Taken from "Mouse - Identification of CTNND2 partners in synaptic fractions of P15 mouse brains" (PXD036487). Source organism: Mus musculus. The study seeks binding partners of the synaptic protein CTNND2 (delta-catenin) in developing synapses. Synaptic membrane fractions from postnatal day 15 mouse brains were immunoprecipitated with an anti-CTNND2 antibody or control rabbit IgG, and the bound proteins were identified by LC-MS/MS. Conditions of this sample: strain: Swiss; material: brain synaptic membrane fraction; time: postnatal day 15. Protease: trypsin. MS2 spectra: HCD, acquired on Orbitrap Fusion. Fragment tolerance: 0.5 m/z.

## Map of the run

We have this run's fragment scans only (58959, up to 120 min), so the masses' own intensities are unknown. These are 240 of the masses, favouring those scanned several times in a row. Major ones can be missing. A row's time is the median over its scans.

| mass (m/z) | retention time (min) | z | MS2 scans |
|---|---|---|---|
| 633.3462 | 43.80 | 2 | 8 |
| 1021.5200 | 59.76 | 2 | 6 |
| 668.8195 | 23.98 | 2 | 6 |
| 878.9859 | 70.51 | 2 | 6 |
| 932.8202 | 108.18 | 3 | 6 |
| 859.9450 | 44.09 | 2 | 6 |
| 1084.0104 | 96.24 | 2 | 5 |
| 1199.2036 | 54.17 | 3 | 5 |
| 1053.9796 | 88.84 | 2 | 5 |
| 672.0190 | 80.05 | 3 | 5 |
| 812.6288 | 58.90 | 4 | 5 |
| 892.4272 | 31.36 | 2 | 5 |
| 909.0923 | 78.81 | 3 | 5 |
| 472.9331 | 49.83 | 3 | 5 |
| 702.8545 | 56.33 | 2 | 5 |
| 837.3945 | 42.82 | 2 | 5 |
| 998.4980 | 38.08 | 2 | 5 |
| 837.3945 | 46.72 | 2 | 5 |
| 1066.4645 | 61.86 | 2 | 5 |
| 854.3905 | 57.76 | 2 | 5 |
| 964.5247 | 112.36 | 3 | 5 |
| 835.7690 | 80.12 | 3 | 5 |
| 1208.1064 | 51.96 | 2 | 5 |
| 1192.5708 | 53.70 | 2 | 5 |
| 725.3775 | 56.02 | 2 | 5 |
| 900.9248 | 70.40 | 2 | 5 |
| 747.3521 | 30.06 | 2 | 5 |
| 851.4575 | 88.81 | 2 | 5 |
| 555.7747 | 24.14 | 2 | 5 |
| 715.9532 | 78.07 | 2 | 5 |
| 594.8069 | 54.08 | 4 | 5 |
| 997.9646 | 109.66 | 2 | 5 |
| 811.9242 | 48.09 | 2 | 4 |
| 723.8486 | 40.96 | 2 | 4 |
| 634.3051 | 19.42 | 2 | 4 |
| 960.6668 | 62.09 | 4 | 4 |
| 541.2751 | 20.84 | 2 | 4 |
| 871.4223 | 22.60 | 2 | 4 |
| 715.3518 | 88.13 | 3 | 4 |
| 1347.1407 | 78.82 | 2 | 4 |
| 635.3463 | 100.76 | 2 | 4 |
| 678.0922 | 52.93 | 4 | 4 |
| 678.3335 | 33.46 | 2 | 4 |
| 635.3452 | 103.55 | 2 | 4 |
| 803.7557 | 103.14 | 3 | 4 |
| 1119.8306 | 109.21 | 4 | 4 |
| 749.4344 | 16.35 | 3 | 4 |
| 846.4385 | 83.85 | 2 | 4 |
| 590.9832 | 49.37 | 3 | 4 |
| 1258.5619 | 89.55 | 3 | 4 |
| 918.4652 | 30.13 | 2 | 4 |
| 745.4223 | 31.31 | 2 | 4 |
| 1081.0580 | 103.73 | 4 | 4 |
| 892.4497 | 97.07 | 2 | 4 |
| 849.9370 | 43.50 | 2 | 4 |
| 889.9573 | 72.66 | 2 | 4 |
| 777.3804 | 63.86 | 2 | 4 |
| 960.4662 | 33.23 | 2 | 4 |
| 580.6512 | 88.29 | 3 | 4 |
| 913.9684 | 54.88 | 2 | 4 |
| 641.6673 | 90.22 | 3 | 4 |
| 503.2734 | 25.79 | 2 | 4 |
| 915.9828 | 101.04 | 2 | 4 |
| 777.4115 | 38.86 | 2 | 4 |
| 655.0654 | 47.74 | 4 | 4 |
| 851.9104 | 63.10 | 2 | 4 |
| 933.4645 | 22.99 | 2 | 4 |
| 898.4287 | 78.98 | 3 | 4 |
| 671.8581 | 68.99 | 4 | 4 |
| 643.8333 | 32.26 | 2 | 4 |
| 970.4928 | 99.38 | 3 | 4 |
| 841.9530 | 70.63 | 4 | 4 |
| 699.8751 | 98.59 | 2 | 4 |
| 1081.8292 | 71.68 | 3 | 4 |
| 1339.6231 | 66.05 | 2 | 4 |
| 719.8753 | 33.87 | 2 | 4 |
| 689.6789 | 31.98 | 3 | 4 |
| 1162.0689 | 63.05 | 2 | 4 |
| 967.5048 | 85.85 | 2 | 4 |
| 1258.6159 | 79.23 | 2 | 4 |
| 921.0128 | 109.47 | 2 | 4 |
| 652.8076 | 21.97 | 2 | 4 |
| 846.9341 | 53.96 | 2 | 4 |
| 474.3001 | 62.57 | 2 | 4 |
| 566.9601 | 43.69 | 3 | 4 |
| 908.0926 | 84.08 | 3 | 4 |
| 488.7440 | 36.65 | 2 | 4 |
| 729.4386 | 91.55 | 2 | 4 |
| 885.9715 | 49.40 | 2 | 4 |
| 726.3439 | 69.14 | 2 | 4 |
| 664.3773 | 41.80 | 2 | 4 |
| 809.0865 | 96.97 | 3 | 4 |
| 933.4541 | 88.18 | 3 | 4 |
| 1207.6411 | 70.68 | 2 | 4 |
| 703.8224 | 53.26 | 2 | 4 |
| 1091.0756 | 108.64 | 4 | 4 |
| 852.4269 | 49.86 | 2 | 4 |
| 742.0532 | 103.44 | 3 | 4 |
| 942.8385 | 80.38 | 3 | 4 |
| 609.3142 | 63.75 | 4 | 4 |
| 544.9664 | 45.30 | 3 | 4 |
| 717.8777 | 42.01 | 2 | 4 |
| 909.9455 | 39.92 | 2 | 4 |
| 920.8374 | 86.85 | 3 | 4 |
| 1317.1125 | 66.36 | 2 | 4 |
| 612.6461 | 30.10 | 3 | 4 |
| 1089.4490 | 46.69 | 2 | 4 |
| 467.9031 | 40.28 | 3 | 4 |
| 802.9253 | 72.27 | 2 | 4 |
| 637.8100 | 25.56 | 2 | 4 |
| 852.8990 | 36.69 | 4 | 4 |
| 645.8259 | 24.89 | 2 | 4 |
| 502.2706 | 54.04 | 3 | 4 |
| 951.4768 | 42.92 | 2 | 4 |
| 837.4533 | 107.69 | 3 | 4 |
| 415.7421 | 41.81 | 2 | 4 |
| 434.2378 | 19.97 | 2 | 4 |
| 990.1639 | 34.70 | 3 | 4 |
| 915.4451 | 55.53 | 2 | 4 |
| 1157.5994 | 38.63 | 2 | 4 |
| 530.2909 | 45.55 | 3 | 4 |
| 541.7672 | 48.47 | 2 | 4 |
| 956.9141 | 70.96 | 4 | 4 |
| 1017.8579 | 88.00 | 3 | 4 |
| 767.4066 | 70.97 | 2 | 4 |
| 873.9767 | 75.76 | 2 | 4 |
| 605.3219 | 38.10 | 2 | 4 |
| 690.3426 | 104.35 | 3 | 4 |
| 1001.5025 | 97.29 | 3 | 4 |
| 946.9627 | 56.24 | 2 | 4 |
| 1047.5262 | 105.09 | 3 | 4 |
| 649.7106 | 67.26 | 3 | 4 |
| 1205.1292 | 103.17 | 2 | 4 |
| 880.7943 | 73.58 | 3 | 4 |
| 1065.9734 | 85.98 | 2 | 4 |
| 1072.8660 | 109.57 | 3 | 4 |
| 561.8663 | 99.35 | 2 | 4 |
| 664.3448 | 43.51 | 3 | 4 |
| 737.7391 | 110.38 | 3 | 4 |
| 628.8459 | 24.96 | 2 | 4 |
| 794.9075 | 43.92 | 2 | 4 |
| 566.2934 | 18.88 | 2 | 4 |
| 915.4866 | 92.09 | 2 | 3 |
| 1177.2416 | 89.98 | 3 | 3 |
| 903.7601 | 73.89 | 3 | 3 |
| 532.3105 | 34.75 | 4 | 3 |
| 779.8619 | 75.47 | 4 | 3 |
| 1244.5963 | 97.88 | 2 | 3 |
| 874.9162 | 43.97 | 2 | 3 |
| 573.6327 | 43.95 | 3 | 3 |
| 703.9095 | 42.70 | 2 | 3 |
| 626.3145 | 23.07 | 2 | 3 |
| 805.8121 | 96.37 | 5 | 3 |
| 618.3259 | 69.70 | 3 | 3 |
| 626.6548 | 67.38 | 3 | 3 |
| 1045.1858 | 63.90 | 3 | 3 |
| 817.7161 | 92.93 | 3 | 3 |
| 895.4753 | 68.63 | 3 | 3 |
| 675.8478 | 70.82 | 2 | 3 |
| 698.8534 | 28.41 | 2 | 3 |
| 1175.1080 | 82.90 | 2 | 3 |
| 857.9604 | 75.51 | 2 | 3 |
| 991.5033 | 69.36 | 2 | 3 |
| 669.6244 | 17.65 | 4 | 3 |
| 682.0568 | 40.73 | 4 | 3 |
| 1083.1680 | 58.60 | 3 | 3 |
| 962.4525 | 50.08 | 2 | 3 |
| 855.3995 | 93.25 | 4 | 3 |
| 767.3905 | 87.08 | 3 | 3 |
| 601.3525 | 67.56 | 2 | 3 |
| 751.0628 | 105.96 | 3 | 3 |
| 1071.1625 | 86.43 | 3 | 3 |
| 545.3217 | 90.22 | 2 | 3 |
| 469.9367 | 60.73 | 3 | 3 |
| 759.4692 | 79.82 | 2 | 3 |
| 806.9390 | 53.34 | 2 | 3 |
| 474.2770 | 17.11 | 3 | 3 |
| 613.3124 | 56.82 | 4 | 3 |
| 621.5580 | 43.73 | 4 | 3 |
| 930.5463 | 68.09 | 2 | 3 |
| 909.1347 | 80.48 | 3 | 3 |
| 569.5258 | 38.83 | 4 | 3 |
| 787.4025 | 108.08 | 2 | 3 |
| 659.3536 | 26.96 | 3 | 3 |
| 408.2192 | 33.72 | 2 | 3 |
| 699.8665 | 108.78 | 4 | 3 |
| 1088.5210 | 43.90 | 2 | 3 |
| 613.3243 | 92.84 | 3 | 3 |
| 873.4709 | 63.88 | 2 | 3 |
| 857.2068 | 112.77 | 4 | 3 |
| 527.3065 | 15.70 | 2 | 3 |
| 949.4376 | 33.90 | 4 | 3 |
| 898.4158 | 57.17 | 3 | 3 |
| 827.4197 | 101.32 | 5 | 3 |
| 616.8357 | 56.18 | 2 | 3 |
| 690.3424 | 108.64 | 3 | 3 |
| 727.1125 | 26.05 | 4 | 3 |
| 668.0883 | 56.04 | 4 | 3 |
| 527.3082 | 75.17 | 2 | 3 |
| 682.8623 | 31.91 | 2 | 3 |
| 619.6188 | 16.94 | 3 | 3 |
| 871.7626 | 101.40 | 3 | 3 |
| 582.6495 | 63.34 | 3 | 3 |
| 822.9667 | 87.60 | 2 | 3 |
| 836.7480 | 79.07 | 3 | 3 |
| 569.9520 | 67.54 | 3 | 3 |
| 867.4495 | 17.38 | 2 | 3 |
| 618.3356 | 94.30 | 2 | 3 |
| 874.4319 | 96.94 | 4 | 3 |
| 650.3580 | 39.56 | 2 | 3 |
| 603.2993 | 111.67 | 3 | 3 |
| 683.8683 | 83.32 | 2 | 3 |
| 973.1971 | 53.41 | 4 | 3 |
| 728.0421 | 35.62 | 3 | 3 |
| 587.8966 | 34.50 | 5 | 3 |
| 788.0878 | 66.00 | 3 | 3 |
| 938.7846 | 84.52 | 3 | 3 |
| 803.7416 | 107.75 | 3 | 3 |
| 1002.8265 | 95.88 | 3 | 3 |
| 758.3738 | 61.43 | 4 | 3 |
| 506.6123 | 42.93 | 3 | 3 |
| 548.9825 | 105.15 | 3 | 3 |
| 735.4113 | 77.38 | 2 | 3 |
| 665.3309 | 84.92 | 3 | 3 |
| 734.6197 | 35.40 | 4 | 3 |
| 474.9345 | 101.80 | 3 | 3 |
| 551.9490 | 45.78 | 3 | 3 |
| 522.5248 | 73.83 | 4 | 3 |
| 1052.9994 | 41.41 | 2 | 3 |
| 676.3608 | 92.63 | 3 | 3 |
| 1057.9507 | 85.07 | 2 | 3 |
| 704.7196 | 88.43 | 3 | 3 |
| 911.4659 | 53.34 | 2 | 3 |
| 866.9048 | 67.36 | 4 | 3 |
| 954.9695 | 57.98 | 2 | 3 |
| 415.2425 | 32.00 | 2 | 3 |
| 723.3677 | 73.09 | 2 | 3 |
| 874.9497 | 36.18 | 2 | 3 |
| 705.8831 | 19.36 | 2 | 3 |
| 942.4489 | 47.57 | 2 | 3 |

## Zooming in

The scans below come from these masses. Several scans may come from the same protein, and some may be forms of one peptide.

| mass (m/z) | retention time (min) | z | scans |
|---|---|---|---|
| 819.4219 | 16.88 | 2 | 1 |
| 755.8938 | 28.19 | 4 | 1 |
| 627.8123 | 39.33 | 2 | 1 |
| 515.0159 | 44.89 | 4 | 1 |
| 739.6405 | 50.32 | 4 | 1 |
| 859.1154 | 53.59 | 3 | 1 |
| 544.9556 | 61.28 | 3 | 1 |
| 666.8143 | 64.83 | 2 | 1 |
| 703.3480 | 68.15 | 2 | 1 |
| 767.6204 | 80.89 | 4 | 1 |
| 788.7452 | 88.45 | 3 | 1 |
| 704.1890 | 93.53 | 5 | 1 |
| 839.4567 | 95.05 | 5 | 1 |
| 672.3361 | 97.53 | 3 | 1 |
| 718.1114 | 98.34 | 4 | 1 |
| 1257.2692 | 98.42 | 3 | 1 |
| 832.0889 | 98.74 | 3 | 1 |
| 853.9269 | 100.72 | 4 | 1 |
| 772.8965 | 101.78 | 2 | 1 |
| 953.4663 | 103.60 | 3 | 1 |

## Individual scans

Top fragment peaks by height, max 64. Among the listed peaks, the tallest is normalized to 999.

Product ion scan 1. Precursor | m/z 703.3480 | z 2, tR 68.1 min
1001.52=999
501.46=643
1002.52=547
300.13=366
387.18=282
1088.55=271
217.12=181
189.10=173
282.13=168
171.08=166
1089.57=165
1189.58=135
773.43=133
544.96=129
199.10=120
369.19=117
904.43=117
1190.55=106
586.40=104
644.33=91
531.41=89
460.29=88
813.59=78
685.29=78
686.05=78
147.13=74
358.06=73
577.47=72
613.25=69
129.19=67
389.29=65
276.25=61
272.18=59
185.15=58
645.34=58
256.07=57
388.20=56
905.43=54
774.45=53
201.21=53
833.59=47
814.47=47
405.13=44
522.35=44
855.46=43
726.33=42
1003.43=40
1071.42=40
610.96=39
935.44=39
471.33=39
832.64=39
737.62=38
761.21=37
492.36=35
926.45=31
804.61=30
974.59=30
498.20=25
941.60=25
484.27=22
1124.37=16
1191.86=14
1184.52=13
Sequences that fit:
1) DTTSPMELAALEK | very strong, 99%
What each peak is: 1001.52 = y9 | 501.46 = y9^2+ | 1002.52 = y9 iso1 | 300.13 = b3-18 | 387.18 = b4-18 | 1088.55 = y10 | 217.12 = b2 | 189.10 = a2 | 1089.57 = y10 iso1 | 1189.58 = y11 | 773.43 = y7 | 544.96 = y10^2+ | 199.10 = b2-18 | 904.43 = y8 | 1190.55 = y11 iso1 | 586.40 = y11-18^2+ | 644.33 = y6 | 531.41 = y5 | 460.29 = y4 | 147.13 = y1 | 389.29 = y3 | 276.25 = y2 | 388.20 = b4-18 iso1 | 905.43 = y8 iso1 | 774.45 = y7 iso1 | 405.13 = b4 | 1071.42 = y10-17 | 484.27 = b5-18

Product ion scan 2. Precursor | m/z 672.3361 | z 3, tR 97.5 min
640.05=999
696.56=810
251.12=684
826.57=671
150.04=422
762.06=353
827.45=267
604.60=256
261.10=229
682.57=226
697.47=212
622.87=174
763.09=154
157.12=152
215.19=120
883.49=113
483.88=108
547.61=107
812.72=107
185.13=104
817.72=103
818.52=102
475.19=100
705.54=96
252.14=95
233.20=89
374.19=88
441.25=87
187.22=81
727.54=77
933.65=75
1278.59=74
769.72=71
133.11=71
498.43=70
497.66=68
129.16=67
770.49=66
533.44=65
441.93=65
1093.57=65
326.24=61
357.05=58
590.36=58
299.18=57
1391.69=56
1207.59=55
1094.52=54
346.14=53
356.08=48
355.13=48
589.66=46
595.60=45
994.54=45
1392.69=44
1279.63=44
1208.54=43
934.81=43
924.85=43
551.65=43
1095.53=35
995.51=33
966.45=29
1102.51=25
Sequences that fit:
1) ALKDNHSDIVNAIMELTM | very strong, 99%
What each peak is: 640.05 = b12^2+ | 696.56 = b13^2+ | 251.12 = y2 | 826.57 = b15^2+ | 150.04 = y1 | 762.06 = b14^2+ | 604.60 = b11^2+ | 622.87 = b17^3+ | 157.12 = a2 or b3^2+ | 547.61 = b10^2+ | 185.13 = b2 | 475.19 = y4-18 | 233.20 = y2-18 | 441.25 = b8^2+ | 933.65 = b17^2+ | 1278.59 = b12 | 497.66 = b9^2+ | 1093.57 = b10 | 1391.69 = b13 | 1207.59 = b11 | 1094.52 = b10 iso1 | 346.14 = y3-18 | 994.54 = b9 | 1392.69 = b13 iso1 | 1279.63 = b12 iso1 | 1208.54 = b11 iso1 | 995.51 = b9 iso1

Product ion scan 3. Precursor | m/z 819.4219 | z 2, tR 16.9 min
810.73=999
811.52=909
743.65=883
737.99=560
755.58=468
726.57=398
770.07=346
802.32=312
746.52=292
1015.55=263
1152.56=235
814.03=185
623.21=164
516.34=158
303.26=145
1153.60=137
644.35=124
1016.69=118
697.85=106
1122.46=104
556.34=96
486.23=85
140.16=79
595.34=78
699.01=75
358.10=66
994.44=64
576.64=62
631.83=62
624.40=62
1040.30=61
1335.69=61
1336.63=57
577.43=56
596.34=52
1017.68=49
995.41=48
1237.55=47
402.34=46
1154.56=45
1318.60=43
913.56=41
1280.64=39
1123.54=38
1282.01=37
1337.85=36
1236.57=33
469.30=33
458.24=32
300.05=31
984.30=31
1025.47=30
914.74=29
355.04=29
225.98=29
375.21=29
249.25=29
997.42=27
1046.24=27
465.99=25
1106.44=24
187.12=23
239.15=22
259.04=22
Sequences that fit:
1) VSGNQHEELQNVRK | very strong, 99%
What each peak is: 810.73 = prec-18^2+ | 726.57 = y12^2+ | 770.07 = y13^2+ | 746.52 = b13^2+ | 1015.55 = y8 | 1152.56 = y9 | 623.21 = b6 | 516.34 = y4 | 303.26 = y2 | 1153.60 = y9 iso1 | 644.35 = y5 | 1016.69 = y8 iso1 | 697.85 = y11^2+ | 1122.46 = b10 | 486.23 = b5 | 595.34 = a6 | 358.10 = b4 | 994.44 = b9 | 624.40 = b6 iso1 | 1335.69 = b12 | 1336.63 = b12 iso1 | 995.41 = b9 iso1 | 402.34 = y3 | 1318.60 = b12-17 | 1280.64 = y10 | 1123.54 = b10 iso1 | 1236.57 = b11 | 469.30 = b5-17 | 458.24 = a5 | 187.12 = b2

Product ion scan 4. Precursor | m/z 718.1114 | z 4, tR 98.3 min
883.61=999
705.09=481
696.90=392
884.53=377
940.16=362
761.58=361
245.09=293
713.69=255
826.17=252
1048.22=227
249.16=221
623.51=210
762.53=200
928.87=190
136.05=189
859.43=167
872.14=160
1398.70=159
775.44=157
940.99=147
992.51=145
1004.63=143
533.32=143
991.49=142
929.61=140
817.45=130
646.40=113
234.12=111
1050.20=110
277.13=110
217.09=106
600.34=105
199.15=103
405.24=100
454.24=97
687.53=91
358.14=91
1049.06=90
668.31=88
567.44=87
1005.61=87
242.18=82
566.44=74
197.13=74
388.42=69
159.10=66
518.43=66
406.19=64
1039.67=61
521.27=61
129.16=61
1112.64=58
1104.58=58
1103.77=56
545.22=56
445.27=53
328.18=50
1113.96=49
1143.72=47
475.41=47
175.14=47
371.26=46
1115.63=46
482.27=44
Sequences that fit:
1) YLQQLESEIDELYIQYIKHNDSK | very strong, 99%
What each peak is: 883.61 = y14^2+ | 705.09 = y11^2+ | 940.16 = y15^2+ | 761.58 = y12^2+ | 713.69 = prec-18^4+ | 826.17 = y13^2+ | 1048.22 = y17^2+ | 249.16 = a2 | 623.51 = y10^2+ | 136.05 = imm Y | 775.44 = b6 | 1004.63 = y8 or y16^2+ | 533.32 = b4 | 991.49 = b8 | 646.40 = b5 | 234.12 = y2 | 277.13 = b2 | 217.09 = y2-17 | 600.34 = y5 | 405.24 = b3 | 129.16 = y1-18 | 1112.64 = y18^2+ | 1104.58 = b9 | 1103.77 = y18-18^2+ | 445.27 = y4-18 | 175.14 = y3^2+ | 1115.63 = y9-17

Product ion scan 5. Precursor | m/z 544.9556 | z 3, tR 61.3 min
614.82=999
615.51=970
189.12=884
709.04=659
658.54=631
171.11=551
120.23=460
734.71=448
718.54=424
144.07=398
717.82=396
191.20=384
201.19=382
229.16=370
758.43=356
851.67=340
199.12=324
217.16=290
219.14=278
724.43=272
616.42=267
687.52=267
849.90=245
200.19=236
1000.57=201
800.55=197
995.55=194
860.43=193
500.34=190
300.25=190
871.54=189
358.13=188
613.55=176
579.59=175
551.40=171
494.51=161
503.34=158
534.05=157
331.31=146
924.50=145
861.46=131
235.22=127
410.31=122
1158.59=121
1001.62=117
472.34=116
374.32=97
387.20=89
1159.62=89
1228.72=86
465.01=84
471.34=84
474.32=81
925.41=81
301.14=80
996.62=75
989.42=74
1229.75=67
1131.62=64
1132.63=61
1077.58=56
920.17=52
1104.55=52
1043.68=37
Compared with scan 1, this peptide measures about 227.16 Da heavier. Shared peaks include that scan's b2. Moved by the same mass: scan 1's y1 to 374.32 (y3 here), y2 to 503.34 (y4 here), y4 to 687.52 (y6 here), y5 to 758.43 (y7 here), y6 to 871.54 (y8 here).
Sequences that fit:
1) DTTSPMELAALEKVK | very strong, 99%
What each peak is: 614.82 = y11^2+ | 189.12 = a2 | 709.04 = y13^2+ | 658.54 = y12^2+ | 758.43 = y7 | 199.12 = b2-18 | 217.16 = b2 | 687.52 = y6 | 1000.57 = y9 | 500.34 = b10-18^2+ | 871.54 = y8 | 503.34 = y4 | 410.31 = y11^3+ | 1001.62 = y9 iso1 | 374.32 = y3 | 387.20 = b4-18 | 1228.72 = y11 | 465.01 = b9-18^2+ | 1229.75 = y11 iso1 | 1131.62 = y10

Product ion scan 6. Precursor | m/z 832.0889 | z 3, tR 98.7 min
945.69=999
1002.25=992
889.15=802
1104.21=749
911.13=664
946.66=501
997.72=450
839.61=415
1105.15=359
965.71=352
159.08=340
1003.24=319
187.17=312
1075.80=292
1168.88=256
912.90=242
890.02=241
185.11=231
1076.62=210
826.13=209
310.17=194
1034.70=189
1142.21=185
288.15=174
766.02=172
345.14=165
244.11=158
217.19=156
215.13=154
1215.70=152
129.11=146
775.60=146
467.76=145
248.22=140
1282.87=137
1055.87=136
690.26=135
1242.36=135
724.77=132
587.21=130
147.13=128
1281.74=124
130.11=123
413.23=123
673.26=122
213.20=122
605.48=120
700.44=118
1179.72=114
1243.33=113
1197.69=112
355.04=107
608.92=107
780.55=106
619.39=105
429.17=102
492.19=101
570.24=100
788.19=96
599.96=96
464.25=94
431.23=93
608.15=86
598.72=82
Sequences that fit:
1) TGEGFLLVFSVTDRGSFEEIYK | very strong, 99%
What each peak is: 945.69 = y16^2+ | 1002.25 = y17^2+ | 889.15 = y15^2+ | 1104.21 = y19^2+ | 839.61 = y14^2+ | 159.08 = b2 | 1075.80 = y18^2+ | 1168.88 = y20^2+ | 826.13 = prec-18^3+ | 310.17 = y2 | 288.15 = b3 | 766.02 = y13^2+ | 345.14 = b4 | 129.11 = y1-18 | 587.21 = b6-18 or y15-18^3+ | 147.13 = y1 | 673.26 = y11^2+ | 605.48 = b6 | 700.44 = b7-18 | 492.19 = b5 | 464.25 = a5

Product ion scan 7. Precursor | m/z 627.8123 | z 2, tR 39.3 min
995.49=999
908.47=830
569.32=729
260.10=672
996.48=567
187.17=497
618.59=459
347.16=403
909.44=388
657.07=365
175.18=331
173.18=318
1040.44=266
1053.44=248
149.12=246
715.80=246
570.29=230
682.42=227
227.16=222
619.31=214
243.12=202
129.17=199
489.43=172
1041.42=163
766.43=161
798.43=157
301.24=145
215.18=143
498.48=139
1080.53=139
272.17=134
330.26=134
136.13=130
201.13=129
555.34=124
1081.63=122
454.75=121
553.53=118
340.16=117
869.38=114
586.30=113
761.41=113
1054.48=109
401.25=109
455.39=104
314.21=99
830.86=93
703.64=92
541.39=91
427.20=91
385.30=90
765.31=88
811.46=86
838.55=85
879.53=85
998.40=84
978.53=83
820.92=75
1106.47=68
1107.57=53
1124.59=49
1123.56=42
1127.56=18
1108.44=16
Sequences that fit:
1) MQSPELPAPER | very strong, 99%
What each peak is: 995.49 = y9 | 908.47 = y8 | 569.32 = y5 | 260.10 = b2 | 996.48 = y9 iso1 | 618.59 = prec-18^2+ | 347.16 = b3 | 909.44 = y8 iso1 | 175.18 = y1 | 570.29 = y5 iso1 | 682.42 = y6 | 243.12 = b2-17 | 766.43 = b7-17 | 498.48 = y9^2+ | 1080.53 = b10 | 454.75 = y8^2+ | 401.25 = y3 | 427.20 = b4-17 | 765.31 = b7-18 | 811.46 = y7 | 978.53 = y9-17 | 1106.47 = y10-17 | 1107.57 = y10-17 iso1 | 1123.56 = y10

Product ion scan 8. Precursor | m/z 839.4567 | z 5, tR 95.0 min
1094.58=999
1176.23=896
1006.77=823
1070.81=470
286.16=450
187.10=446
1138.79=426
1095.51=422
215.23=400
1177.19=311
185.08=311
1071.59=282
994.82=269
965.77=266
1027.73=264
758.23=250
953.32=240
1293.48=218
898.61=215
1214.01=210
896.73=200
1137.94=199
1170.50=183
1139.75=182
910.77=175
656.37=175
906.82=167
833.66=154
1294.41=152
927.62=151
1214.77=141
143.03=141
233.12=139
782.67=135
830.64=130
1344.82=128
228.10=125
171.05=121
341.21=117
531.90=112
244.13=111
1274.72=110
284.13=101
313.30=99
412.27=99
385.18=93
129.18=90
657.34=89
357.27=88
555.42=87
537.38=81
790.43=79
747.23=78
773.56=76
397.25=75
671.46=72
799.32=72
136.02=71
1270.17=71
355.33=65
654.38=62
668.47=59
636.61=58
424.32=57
Sequences that fit:
1) TLAVGLINMAEVMQHPNEGALVLGLHSNVKDVSVPVAEIK | strong, 90%
What each peak is: 1094.58 = y21^2+ or y31^3+ | 1176.23 = y33^3+ | 1070.81 = y30^3+ | 286.16 = b3 | 187.10 = a2 | 215.23 = b2 | 1027.73 = y29^3+ | 953.32 = y18^2+ | 1293.48 = y25^2+ | 1214.01 = y34^3+ | 896.73 = y17^2+ | 1137.94 = y32^3+ | 910.77 = b17^2+ | 656.37 = y6 | 782.67 = b8 | 385.18 = b4 | 129.18 = y1-18 | 657.34 = y6 iso1 | 357.27 = a4 | 555.42 = b6 | 537.38 = b6-18 | 668.47 = b7 | 424.32 = b5-18

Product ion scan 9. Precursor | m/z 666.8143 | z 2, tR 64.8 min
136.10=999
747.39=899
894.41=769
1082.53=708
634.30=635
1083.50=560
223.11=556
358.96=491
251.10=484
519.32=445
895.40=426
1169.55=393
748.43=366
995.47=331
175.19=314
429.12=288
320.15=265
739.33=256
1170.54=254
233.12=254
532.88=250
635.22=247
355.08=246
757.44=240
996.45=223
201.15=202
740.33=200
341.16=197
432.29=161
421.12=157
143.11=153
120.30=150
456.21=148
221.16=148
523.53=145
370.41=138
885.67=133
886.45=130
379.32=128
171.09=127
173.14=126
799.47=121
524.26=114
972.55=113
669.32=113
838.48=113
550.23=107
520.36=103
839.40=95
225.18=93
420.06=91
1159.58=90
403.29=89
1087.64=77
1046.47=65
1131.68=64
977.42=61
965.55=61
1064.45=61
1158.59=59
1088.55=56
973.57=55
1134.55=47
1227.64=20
Sequences that fit:
1) YSSTFLDSAWR | very strong, 99%
What each peak is: 747.39 = y6 | 894.41 = y7 | 1082.53 = y9 | 634.30 = y5 | 1083.50 = y9 iso1 | 223.11 = a2 | 251.10 = b2 | 519.32 = y4 | 895.40 = y7 iso1 | 1169.55 = y10 | 748.43 = y6 iso1 | 995.47 = y8 | 175.19 = y1 | 320.15 = b3-18 | 1170.54 = y10 iso1 | 233.12 = b2-18 | 532.88 = y9-18^2+ | 635.22 = y5 iso1 | 996.45 = y8 iso1 | 432.29 = y3 | 421.12 = b4-18 | 972.55 = b9 | 520.36 = y4 iso1 | 977.42 = y8-18 | 1064.45 = y9-18 | 1158.59 = b10 | 973.57 = b9 iso1

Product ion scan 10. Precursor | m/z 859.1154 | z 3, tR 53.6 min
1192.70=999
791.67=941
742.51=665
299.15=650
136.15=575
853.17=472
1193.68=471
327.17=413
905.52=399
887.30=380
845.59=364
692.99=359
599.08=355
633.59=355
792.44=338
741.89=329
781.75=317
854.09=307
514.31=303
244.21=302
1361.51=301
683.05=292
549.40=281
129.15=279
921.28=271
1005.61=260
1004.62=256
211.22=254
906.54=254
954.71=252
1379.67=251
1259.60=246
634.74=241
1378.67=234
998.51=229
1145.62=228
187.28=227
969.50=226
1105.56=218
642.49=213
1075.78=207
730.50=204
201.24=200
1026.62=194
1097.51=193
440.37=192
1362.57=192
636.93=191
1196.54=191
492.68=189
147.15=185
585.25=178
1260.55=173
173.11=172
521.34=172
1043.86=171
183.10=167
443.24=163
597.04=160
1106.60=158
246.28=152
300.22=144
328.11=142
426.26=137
Sequences that fit:
1) SSDNRQQAPLVSVSTVSEEVSKVK via the M+1 peak | very strong, 99%
What each peak is: 1192.70 = y11 | 853.17 = prec-18^3+ | 1193.68 = y11 iso1 | 905.52 = y8 | 887.30 = b8 | 599.08 = b11^2+ | 633.59 = b12-18^2+ | 683.05 = b13-18^2+ | 549.40 = b10^2+ | 129.15 = y1-18 | 1004.62 = y9 | 906.54 = y8 iso1 | 1379.67 = y13 iso1 | 1378.67 = y13 | 1105.56 = y10 | 642.49 = b12^2+ | 730.50 = y14-18^2+ | 1097.51 = b10 | 1196.54 = b11 | 492.68 = b9^2+ | 147.15 = y1 | 443.24 = y4-18 | 597.04 = y11^2+ | 1106.60 = y10 iso1 | 246.28 = y2

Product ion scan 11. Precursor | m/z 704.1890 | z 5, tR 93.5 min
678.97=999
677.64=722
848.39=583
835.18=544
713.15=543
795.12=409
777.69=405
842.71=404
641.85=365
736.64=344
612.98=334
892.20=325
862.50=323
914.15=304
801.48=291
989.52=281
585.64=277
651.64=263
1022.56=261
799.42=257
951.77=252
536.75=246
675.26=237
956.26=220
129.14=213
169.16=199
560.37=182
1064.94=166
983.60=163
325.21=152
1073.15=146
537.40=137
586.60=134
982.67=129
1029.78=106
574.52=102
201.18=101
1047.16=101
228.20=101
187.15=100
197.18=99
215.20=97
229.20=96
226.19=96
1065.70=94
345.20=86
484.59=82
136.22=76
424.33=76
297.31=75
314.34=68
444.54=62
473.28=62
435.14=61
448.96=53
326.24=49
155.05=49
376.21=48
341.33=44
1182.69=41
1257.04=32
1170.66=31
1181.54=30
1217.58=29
Sequences that fit:
1) AGPVQVLIVKDDHSFELDEAALNRILLSQAVR | very strong, 99%
What each peak is: 677.64 = y12^2+ | 835.18 = y15^2+ | 713.15 = y13^2+ | 641.85 = y11^2+ | 914.15 = y24^3+ | 989.52 = y26^3+ | 585.64 = y10^2+ | 1022.56 = y27^3+ | 951.77 = y25^3+ | 956.26 = y17^2+ | 129.14 = b2 | 560.37 = y5 | 1064.94 = y28^3+ or y19-17^2+ | 325.21 = b4 | 1073.15 = y19^2+ | 982.67 = b18^2+ | 1029.78 = y18^2+ | 1047.16 = b19^2+ | 226.19 = b3 | 345.20 = y3 | 297.31 = a4 | 473.28 = y4 | 435.14 = b5-18 | 1257.04 = y22^2+ | 1217.58 = b12-18

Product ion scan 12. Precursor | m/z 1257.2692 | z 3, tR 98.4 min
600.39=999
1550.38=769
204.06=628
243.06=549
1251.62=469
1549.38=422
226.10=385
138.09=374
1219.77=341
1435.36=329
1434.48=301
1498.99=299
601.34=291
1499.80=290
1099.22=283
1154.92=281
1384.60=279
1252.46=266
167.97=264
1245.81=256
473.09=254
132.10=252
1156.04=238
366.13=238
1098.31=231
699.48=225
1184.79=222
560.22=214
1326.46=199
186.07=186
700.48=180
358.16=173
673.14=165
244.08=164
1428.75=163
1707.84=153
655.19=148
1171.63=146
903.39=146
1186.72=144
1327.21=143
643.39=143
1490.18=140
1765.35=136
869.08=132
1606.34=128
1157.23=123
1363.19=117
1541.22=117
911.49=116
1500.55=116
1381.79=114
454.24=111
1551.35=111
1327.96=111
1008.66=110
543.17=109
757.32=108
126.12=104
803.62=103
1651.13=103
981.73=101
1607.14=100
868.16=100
Sequences that fit:
1) NQDDSLTETDTLEITDQDMFGDVSTSLVVPEKVK | very strong, 99%
What each peak is: 600.39 = y5 | 243.06 = b2 | 1251.62 = prec-18^3+ | 1549.38 = y28^2+ | 226.10 = b2-17 | 1434.48 = y26^2+ | 1498.99 = y27^2+ | 601.34 = y5 iso1 | 1154.92 = y21^2+ | 473.09 = b4 | 1098.31 = y20^2+ | 699.48 = y6 | 560.22 = b5 | 1326.46 = y24^2+ | 358.16 = b3 | 673.14 = b6 | 655.19 = b6-18 | 903.39 = b8 | 1186.72 = y11 | 1327.21 = b24-18^2+ | 643.39 = y12^2+ | 911.49 = y8 | 543.17 = b5-17 | 757.32 = b7-17

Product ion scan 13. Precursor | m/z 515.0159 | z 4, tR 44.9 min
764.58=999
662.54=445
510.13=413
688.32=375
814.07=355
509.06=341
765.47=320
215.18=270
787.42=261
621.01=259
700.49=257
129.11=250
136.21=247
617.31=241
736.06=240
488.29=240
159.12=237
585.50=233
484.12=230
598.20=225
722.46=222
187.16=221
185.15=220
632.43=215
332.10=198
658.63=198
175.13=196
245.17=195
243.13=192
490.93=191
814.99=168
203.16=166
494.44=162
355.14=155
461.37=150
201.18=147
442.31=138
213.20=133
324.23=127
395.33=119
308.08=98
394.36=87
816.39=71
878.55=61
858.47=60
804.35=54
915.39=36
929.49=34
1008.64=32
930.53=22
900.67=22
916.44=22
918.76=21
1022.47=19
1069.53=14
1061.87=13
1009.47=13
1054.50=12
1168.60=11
Sequences that fit:
1) VSDEVGFGLEHVSREQIR | very strong, 99%
What each peak is: 764.58 = y13^2+ | 662.54 = y11^2+ | 510.13 = y13^3+ | 814.07 = y14^2+ | 736.06 = y12^2+ | 159.12 = a2 | 187.16 = b2 | 175.13 = y1 | 442.31 = y11^3+ | 878.55 = y15^2+

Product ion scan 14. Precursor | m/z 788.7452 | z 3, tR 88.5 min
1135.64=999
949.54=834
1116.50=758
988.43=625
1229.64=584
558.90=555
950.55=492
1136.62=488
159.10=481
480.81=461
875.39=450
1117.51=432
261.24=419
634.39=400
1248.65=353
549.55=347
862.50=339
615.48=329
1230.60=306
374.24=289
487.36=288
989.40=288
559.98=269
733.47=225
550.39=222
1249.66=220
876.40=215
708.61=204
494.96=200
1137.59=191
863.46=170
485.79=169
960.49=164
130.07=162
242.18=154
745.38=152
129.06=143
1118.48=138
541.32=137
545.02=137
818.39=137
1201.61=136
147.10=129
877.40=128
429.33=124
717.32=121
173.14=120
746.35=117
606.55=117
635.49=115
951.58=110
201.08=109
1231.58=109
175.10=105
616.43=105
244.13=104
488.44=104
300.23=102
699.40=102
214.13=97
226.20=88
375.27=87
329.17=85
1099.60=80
Sequences that fit:
1) GGSERETTGIQIWSEVFLINK | very strong, 99%
What each peak is: 1135.64 = y9 | 949.54 = y8 | 1116.50 = b11 | 988.43 = b10 | 1229.64 = b12 | 558.90 = b11^2+ | 950.55 = y8 iso1 | 1136.62 = y9 iso1 | 159.10 = imm W | 875.39 = b9 | 1117.51 = b11 iso1 | 261.24 = y2 | 634.39 = y5 | 1248.65 = y10 | 862.50 = y7 | 615.48 = b12^2+ | 1230.60 = b12 iso1 | 374.24 = y3 | 487.36 = y4 | 989.40 = b10 iso1 | 733.47 = y6 | 1249.66 = y10 iso1 | 876.40 = b9 iso1 | 708.61 = b13^2+ | 494.96 = b10^2+ | 863.46 = y7 iso1 | 485.79 = b10-18^2+ | 130.07 = y1-17 | 745.38 = y12^2+ | 129.06 = y1-18 | 818.39 = b8 | 147.10 = y1 | 717.32 = b7 | 606.55 = b12-18^2+ | 635.49 = y5 iso1 | 488.44 = y4 iso1 | 699.40 = b13-18^2+ or b7-18 | 375.27 = y3 iso1

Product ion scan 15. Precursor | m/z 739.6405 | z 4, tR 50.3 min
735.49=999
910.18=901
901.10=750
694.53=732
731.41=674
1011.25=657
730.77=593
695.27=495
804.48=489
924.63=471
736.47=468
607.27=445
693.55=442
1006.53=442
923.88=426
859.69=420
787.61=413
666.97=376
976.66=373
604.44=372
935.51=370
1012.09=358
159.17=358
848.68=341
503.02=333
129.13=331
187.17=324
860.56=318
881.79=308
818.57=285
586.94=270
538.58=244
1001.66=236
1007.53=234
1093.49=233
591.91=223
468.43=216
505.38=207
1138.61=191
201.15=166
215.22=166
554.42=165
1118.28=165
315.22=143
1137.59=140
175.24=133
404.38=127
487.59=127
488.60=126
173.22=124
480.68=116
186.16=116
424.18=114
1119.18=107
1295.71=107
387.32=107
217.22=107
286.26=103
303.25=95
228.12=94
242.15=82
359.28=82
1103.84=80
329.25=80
Sequences that fit:
1) SVQVSRLPHAGEAQLSGTMAMTVVTKEK | very strong, 99%
What each peak is: 735.49 = prec-18^4+ | 910.18 = b18^2+ | 901.10 = b18-18^2+ | 1011.25 = b20^2+ | 730.77 = b14^2+ | 804.48 = y7 | 607.27 = b18^3+ | 1006.53 = y9 | 923.88 = y26^3+ | 859.69 = b17^2+ | 787.61 = b15^2+ | 666.97 = b13^2+ | 976.66 = y19^2+ | 604.44 = y5 | 935.51 = y8 | 159.17 = a2 | 503.02 = b9^2+ | 129.13 = y1-18 | 187.17 = b2 | 538.58 = b10^2+ | 1007.53 = y9 iso1 | 1093.49 = y21^2+ | 468.43 = y8^2+ | 505.38 = y4 | 554.42 = b16^3+ | 1118.28 = b22-18^2+ | 315.22 = b3 | 1137.59 = y10 | 404.38 = y3 | 1295.71 = y12 | 329.25 = b6^2+

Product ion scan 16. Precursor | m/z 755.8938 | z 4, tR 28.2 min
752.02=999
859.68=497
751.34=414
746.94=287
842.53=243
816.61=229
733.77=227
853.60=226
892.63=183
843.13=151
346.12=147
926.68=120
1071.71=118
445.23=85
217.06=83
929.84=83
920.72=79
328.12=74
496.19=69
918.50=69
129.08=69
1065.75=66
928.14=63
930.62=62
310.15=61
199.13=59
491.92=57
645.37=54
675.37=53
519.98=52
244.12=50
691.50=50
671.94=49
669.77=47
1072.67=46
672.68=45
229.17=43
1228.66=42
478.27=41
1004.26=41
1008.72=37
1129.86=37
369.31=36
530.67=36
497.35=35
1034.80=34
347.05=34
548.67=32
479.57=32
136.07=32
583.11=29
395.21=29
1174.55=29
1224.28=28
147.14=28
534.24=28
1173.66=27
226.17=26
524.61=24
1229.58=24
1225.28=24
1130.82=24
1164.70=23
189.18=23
Sequences that fit:
1) EAGHTPGTKPSVSEAHQELGVASGPRPVPK | strong, 90%
What each peak is: 751.34 = b8 | 842.53 = y25^3+ | 926.68 = b28^3+ | 1071.71 = y21^2+ | 929.84 = y18^2+ | 496.19 = b5 | 129.08 = y1-18 | 244.12 = y2 | 395.21 = b4 | 147.14 = y1 | 226.17 = y2-18 | 1164.70 = b24^2+

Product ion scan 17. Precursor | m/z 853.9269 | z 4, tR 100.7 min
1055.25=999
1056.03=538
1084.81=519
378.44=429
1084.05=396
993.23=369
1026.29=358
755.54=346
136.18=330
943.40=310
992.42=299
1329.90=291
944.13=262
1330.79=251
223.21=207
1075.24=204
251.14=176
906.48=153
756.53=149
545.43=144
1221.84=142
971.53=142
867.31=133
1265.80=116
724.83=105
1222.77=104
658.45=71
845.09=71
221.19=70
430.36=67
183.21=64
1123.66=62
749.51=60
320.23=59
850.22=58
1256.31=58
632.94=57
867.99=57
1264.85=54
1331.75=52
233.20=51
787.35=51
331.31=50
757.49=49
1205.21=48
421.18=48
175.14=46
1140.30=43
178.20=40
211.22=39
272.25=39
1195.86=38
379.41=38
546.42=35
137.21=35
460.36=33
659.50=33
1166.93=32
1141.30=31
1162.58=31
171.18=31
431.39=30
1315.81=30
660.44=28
Sequences that fit:
1) YSSTFLDSAWRDLFSRSEPPVSEPLDVVGR | very strong, 99%
What each peak is: 1055.25 = y28^3+ | 378.44 = y7^2+ | 1084.05 = y29^3+ | 1026.29 = y27^3+ | 755.54 = y7 | 136.18 = imm Y | 943.40 = y25^3+ | 992.42 = y26^3+ or y18^2+ | 1329.90 = b23^2+ | 223.21 = a2 | 1075.24 = b18^2+ | 251.14 = b2 | 756.53 = y7 iso1 | 545.43 = y5 | 1221.84 = b21^2+ | 971.53 = y9 | 867.31 = y23^3+ | 658.45 = y6 | 430.36 = y4 | 1123.66 = b19^2+ | 320.23 = b3-18 | 632.94 = y12^2+ | 1264.85 = y12 | 233.20 = b2-18 | 331.31 = y3 | 421.18 = b4-18 | 175.14 = y1 | 546.42 = y5 iso1 | 659.50 = y6 iso1

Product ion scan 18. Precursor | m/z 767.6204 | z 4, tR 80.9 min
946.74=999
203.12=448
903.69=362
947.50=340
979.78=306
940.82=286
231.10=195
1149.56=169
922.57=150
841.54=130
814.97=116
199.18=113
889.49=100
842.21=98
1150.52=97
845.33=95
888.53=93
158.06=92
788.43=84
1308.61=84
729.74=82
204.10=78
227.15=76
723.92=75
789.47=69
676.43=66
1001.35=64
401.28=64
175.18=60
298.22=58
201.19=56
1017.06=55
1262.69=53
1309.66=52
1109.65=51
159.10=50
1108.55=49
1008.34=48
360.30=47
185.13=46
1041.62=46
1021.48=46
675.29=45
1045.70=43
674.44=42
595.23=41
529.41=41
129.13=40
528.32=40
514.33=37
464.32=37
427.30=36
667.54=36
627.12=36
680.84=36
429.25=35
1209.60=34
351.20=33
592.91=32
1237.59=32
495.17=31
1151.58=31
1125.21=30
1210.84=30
Sequences that fit:
1) MVESVFRNFDVDGDGHISQEEFQIIR | strong, 90%
What each peak is: 946.74 = y24^3+ | 203.12 = a2 | 903.69 = b16^2+ or y23^3+ | 979.78 = y17^2+ or y25^3+ | 940.82 = y24-18^3+ or y24-17^3+ | 231.10 = b2 | 1149.56 = y9 | 814.97 = y14^2+ | 1150.52 = y9 iso1 | 158.06 = y1-17 | 788.43 = y6-17 | 676.43 = y5 | 401.28 = y3 | 175.18 = y1 | 201.19 = y3^2+ | 1262.69 = y10 | 360.30 = b3 | 675.29 = b6-18 | 529.41 = y4 | 528.32 = b5-18 | 429.25 = b4-18

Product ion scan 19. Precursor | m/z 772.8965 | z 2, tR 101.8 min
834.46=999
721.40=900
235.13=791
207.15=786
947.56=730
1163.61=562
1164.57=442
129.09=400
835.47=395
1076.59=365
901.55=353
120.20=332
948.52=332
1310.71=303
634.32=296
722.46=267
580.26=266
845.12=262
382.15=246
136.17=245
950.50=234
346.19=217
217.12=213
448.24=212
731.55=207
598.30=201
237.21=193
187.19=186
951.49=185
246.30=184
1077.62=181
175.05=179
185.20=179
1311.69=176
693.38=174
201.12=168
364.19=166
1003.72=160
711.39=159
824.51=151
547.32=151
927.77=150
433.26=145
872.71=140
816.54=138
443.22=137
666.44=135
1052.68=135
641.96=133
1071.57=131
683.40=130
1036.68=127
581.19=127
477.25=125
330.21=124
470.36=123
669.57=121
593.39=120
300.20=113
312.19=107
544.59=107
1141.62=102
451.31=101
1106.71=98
Sequences that fit:
1) SFFSEIISSVSDVK | very strong, 99%
What each peak is: 834.46 = y8 | 721.40 = y7 | 235.13 = b2 | 207.15 = a2 | 947.56 = y9 | 1163.61 = y11 | 1164.57 = y11 iso1 | 129.09 = y1-18 | 835.47 = y8 iso1 | 1076.59 = y10 | 120.20 = imm F | 948.52 = y9 iso1 | 1310.71 = y12 | 634.32 = y6 | 722.46 = y7 iso1 | 580.26 = b5-18 | 382.15 = b3 | 217.12 = b2-18 | 448.24 = y4 | 598.30 = b5 | 246.30 = y2 | 1077.62 = y10 iso1 | 1311.69 = y12 iso1 | 693.38 = b6-18 | 364.19 = b3-18 | 711.39 = b6 | 824.51 = b7 | 547.32 = y5 | 683.40 = a6 | 581.19 = b5-18 iso1

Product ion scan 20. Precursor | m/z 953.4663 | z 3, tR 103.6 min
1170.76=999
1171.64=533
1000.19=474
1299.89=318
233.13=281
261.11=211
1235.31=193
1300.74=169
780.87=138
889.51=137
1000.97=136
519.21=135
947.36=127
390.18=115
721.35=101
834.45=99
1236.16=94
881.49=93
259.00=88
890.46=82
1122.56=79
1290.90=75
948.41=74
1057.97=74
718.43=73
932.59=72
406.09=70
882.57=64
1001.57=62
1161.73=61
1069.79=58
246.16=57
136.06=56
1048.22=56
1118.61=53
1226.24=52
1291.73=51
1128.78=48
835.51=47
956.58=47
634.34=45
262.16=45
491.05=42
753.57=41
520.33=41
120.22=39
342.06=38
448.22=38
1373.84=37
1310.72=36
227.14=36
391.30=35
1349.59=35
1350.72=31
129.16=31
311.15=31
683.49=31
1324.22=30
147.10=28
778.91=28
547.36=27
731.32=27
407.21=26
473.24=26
Relative to scan 19, this peptide measures about 1313.60 Da heavier. The peaks in common include scan 19's y2, y4, y5, y6, y7, y8 and y12.
Sequences that fit:
1) LFEEPEDPSNRSFFSEIISSVSDVK | very strong, 99%
What each peak is: 1170.76 = y21^2+ | 1000.19 = y18^2+ | 1299.89 = y23^2+ | 233.13 = a2 | 261.11 = b2 | 1235.31 = y22^2+ | 780.87 = y21^3+ | 519.21 = b4 | 390.18 = b3 | 721.35 = y7 | 834.45 = y8 | 246.16 = y2 | 835.51 = y8 iso1 | 956.58 = b16^2+ | 634.34 = y6 | 520.33 = b4 iso1 | 448.22 = y4 | 1310.72 = y12 | 391.30 = b3 iso1 | 129.16 = y1-18 | 147.10 = y1 | 547.36 = y5

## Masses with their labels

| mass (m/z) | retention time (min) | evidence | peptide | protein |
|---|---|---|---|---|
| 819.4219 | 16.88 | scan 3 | VSGNQHEELQNVRK | Atl1 |
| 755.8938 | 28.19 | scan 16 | EAGHTPGTKPSVSEAHQELGVASGPRPVPK | Nacad |
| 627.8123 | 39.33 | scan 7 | MQSPELPAPER | Scrib |
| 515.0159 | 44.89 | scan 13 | VSDEVGFGLEHVSREQIR | Pacs1 |
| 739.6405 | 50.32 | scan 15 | SVQVSRLPHAGEAQLSGTMAMTVVTKEK | Pacs1 |
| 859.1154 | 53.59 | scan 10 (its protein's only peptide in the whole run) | SSDNRQQAPLVSVSTVSEEVSKVK via the M+1 peak | Arfgef1 (rests on one peptide) |
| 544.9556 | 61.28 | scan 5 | DTTSPMELAALEKVK | Pacs1 |
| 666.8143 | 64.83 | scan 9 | YSSTFLDSAWR | Pacs1 |
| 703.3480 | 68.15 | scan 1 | DTTSPMELAALEK | Pacs1 |
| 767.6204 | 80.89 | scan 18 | MVESVFRNFDVDGDGHISQEEFQIIR | Rasgrp2 |
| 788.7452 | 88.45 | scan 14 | GGSERETTGIQIWSEVFLINK | Atl1 |
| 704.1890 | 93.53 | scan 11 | AGPVQVLIVKDDHSFELDEAALNRILLSQAVR | Atl1 |
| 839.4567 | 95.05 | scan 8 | TLAVGLINMAEVMQHPNEGALVLGLHSNVKDVSVPVAEIK | Pacs1 |
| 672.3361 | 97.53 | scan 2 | ALKDNHSDIVNAIMELTM | Nacad |
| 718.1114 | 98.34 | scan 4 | YLQQLESEIDELYIQYIKHNDSK | Atl1 |
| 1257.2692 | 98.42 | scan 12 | NQDDSLTETDTLEITDQDMFGDVSTSLVVPEKVK | Pacs1 |
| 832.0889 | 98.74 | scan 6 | TGEGFLLVFSVTDRGSFEEIYK | Rras2 |
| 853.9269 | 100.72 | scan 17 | YSSTFLDSAWRDLFSRSEPPVSEPLDVVGR | Pacs1 |
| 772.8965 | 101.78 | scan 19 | SFFSEIISSVSDVK | Ppp2r2c |
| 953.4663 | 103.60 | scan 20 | LFEEPEDPSNRSFFSEIISSVSDVK | Ppp2r2c |

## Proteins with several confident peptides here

- Scans 1, 5, 8, 9, 12, 13, 15 and 17: 8 peptides of Phosphofurin acidic cluster sorting protein 1 (Pacs1, Q8K212). These scans cover residues 208-247, 341-358, 425-439, 445-478, 678-707 and 853-880 of its 961 residues.
- Scans 2 and 16: 2 peptides of NAC-alpha domain-containing protein 1 (Nacad, Q5SWP3). These scans cover residues 889-918 and 1487-1504 of its 1504 residues.
- Scans 3, 4, 11 and 14: 4 peptides of Atlastin-1 (Atl1, Q8BH66). These scans cover residues 32-63, 114-134, 242-255 and 417-439 of its 558 residues.
- Scans 19 and 20: 2 peptides of Serine/threonine-protein phosphatase 2A 55 kDa regulatory subunit B gamma isoform (Ppp2r2c, Q8BG02). These scans cover residues 264-288 of its 447 residues.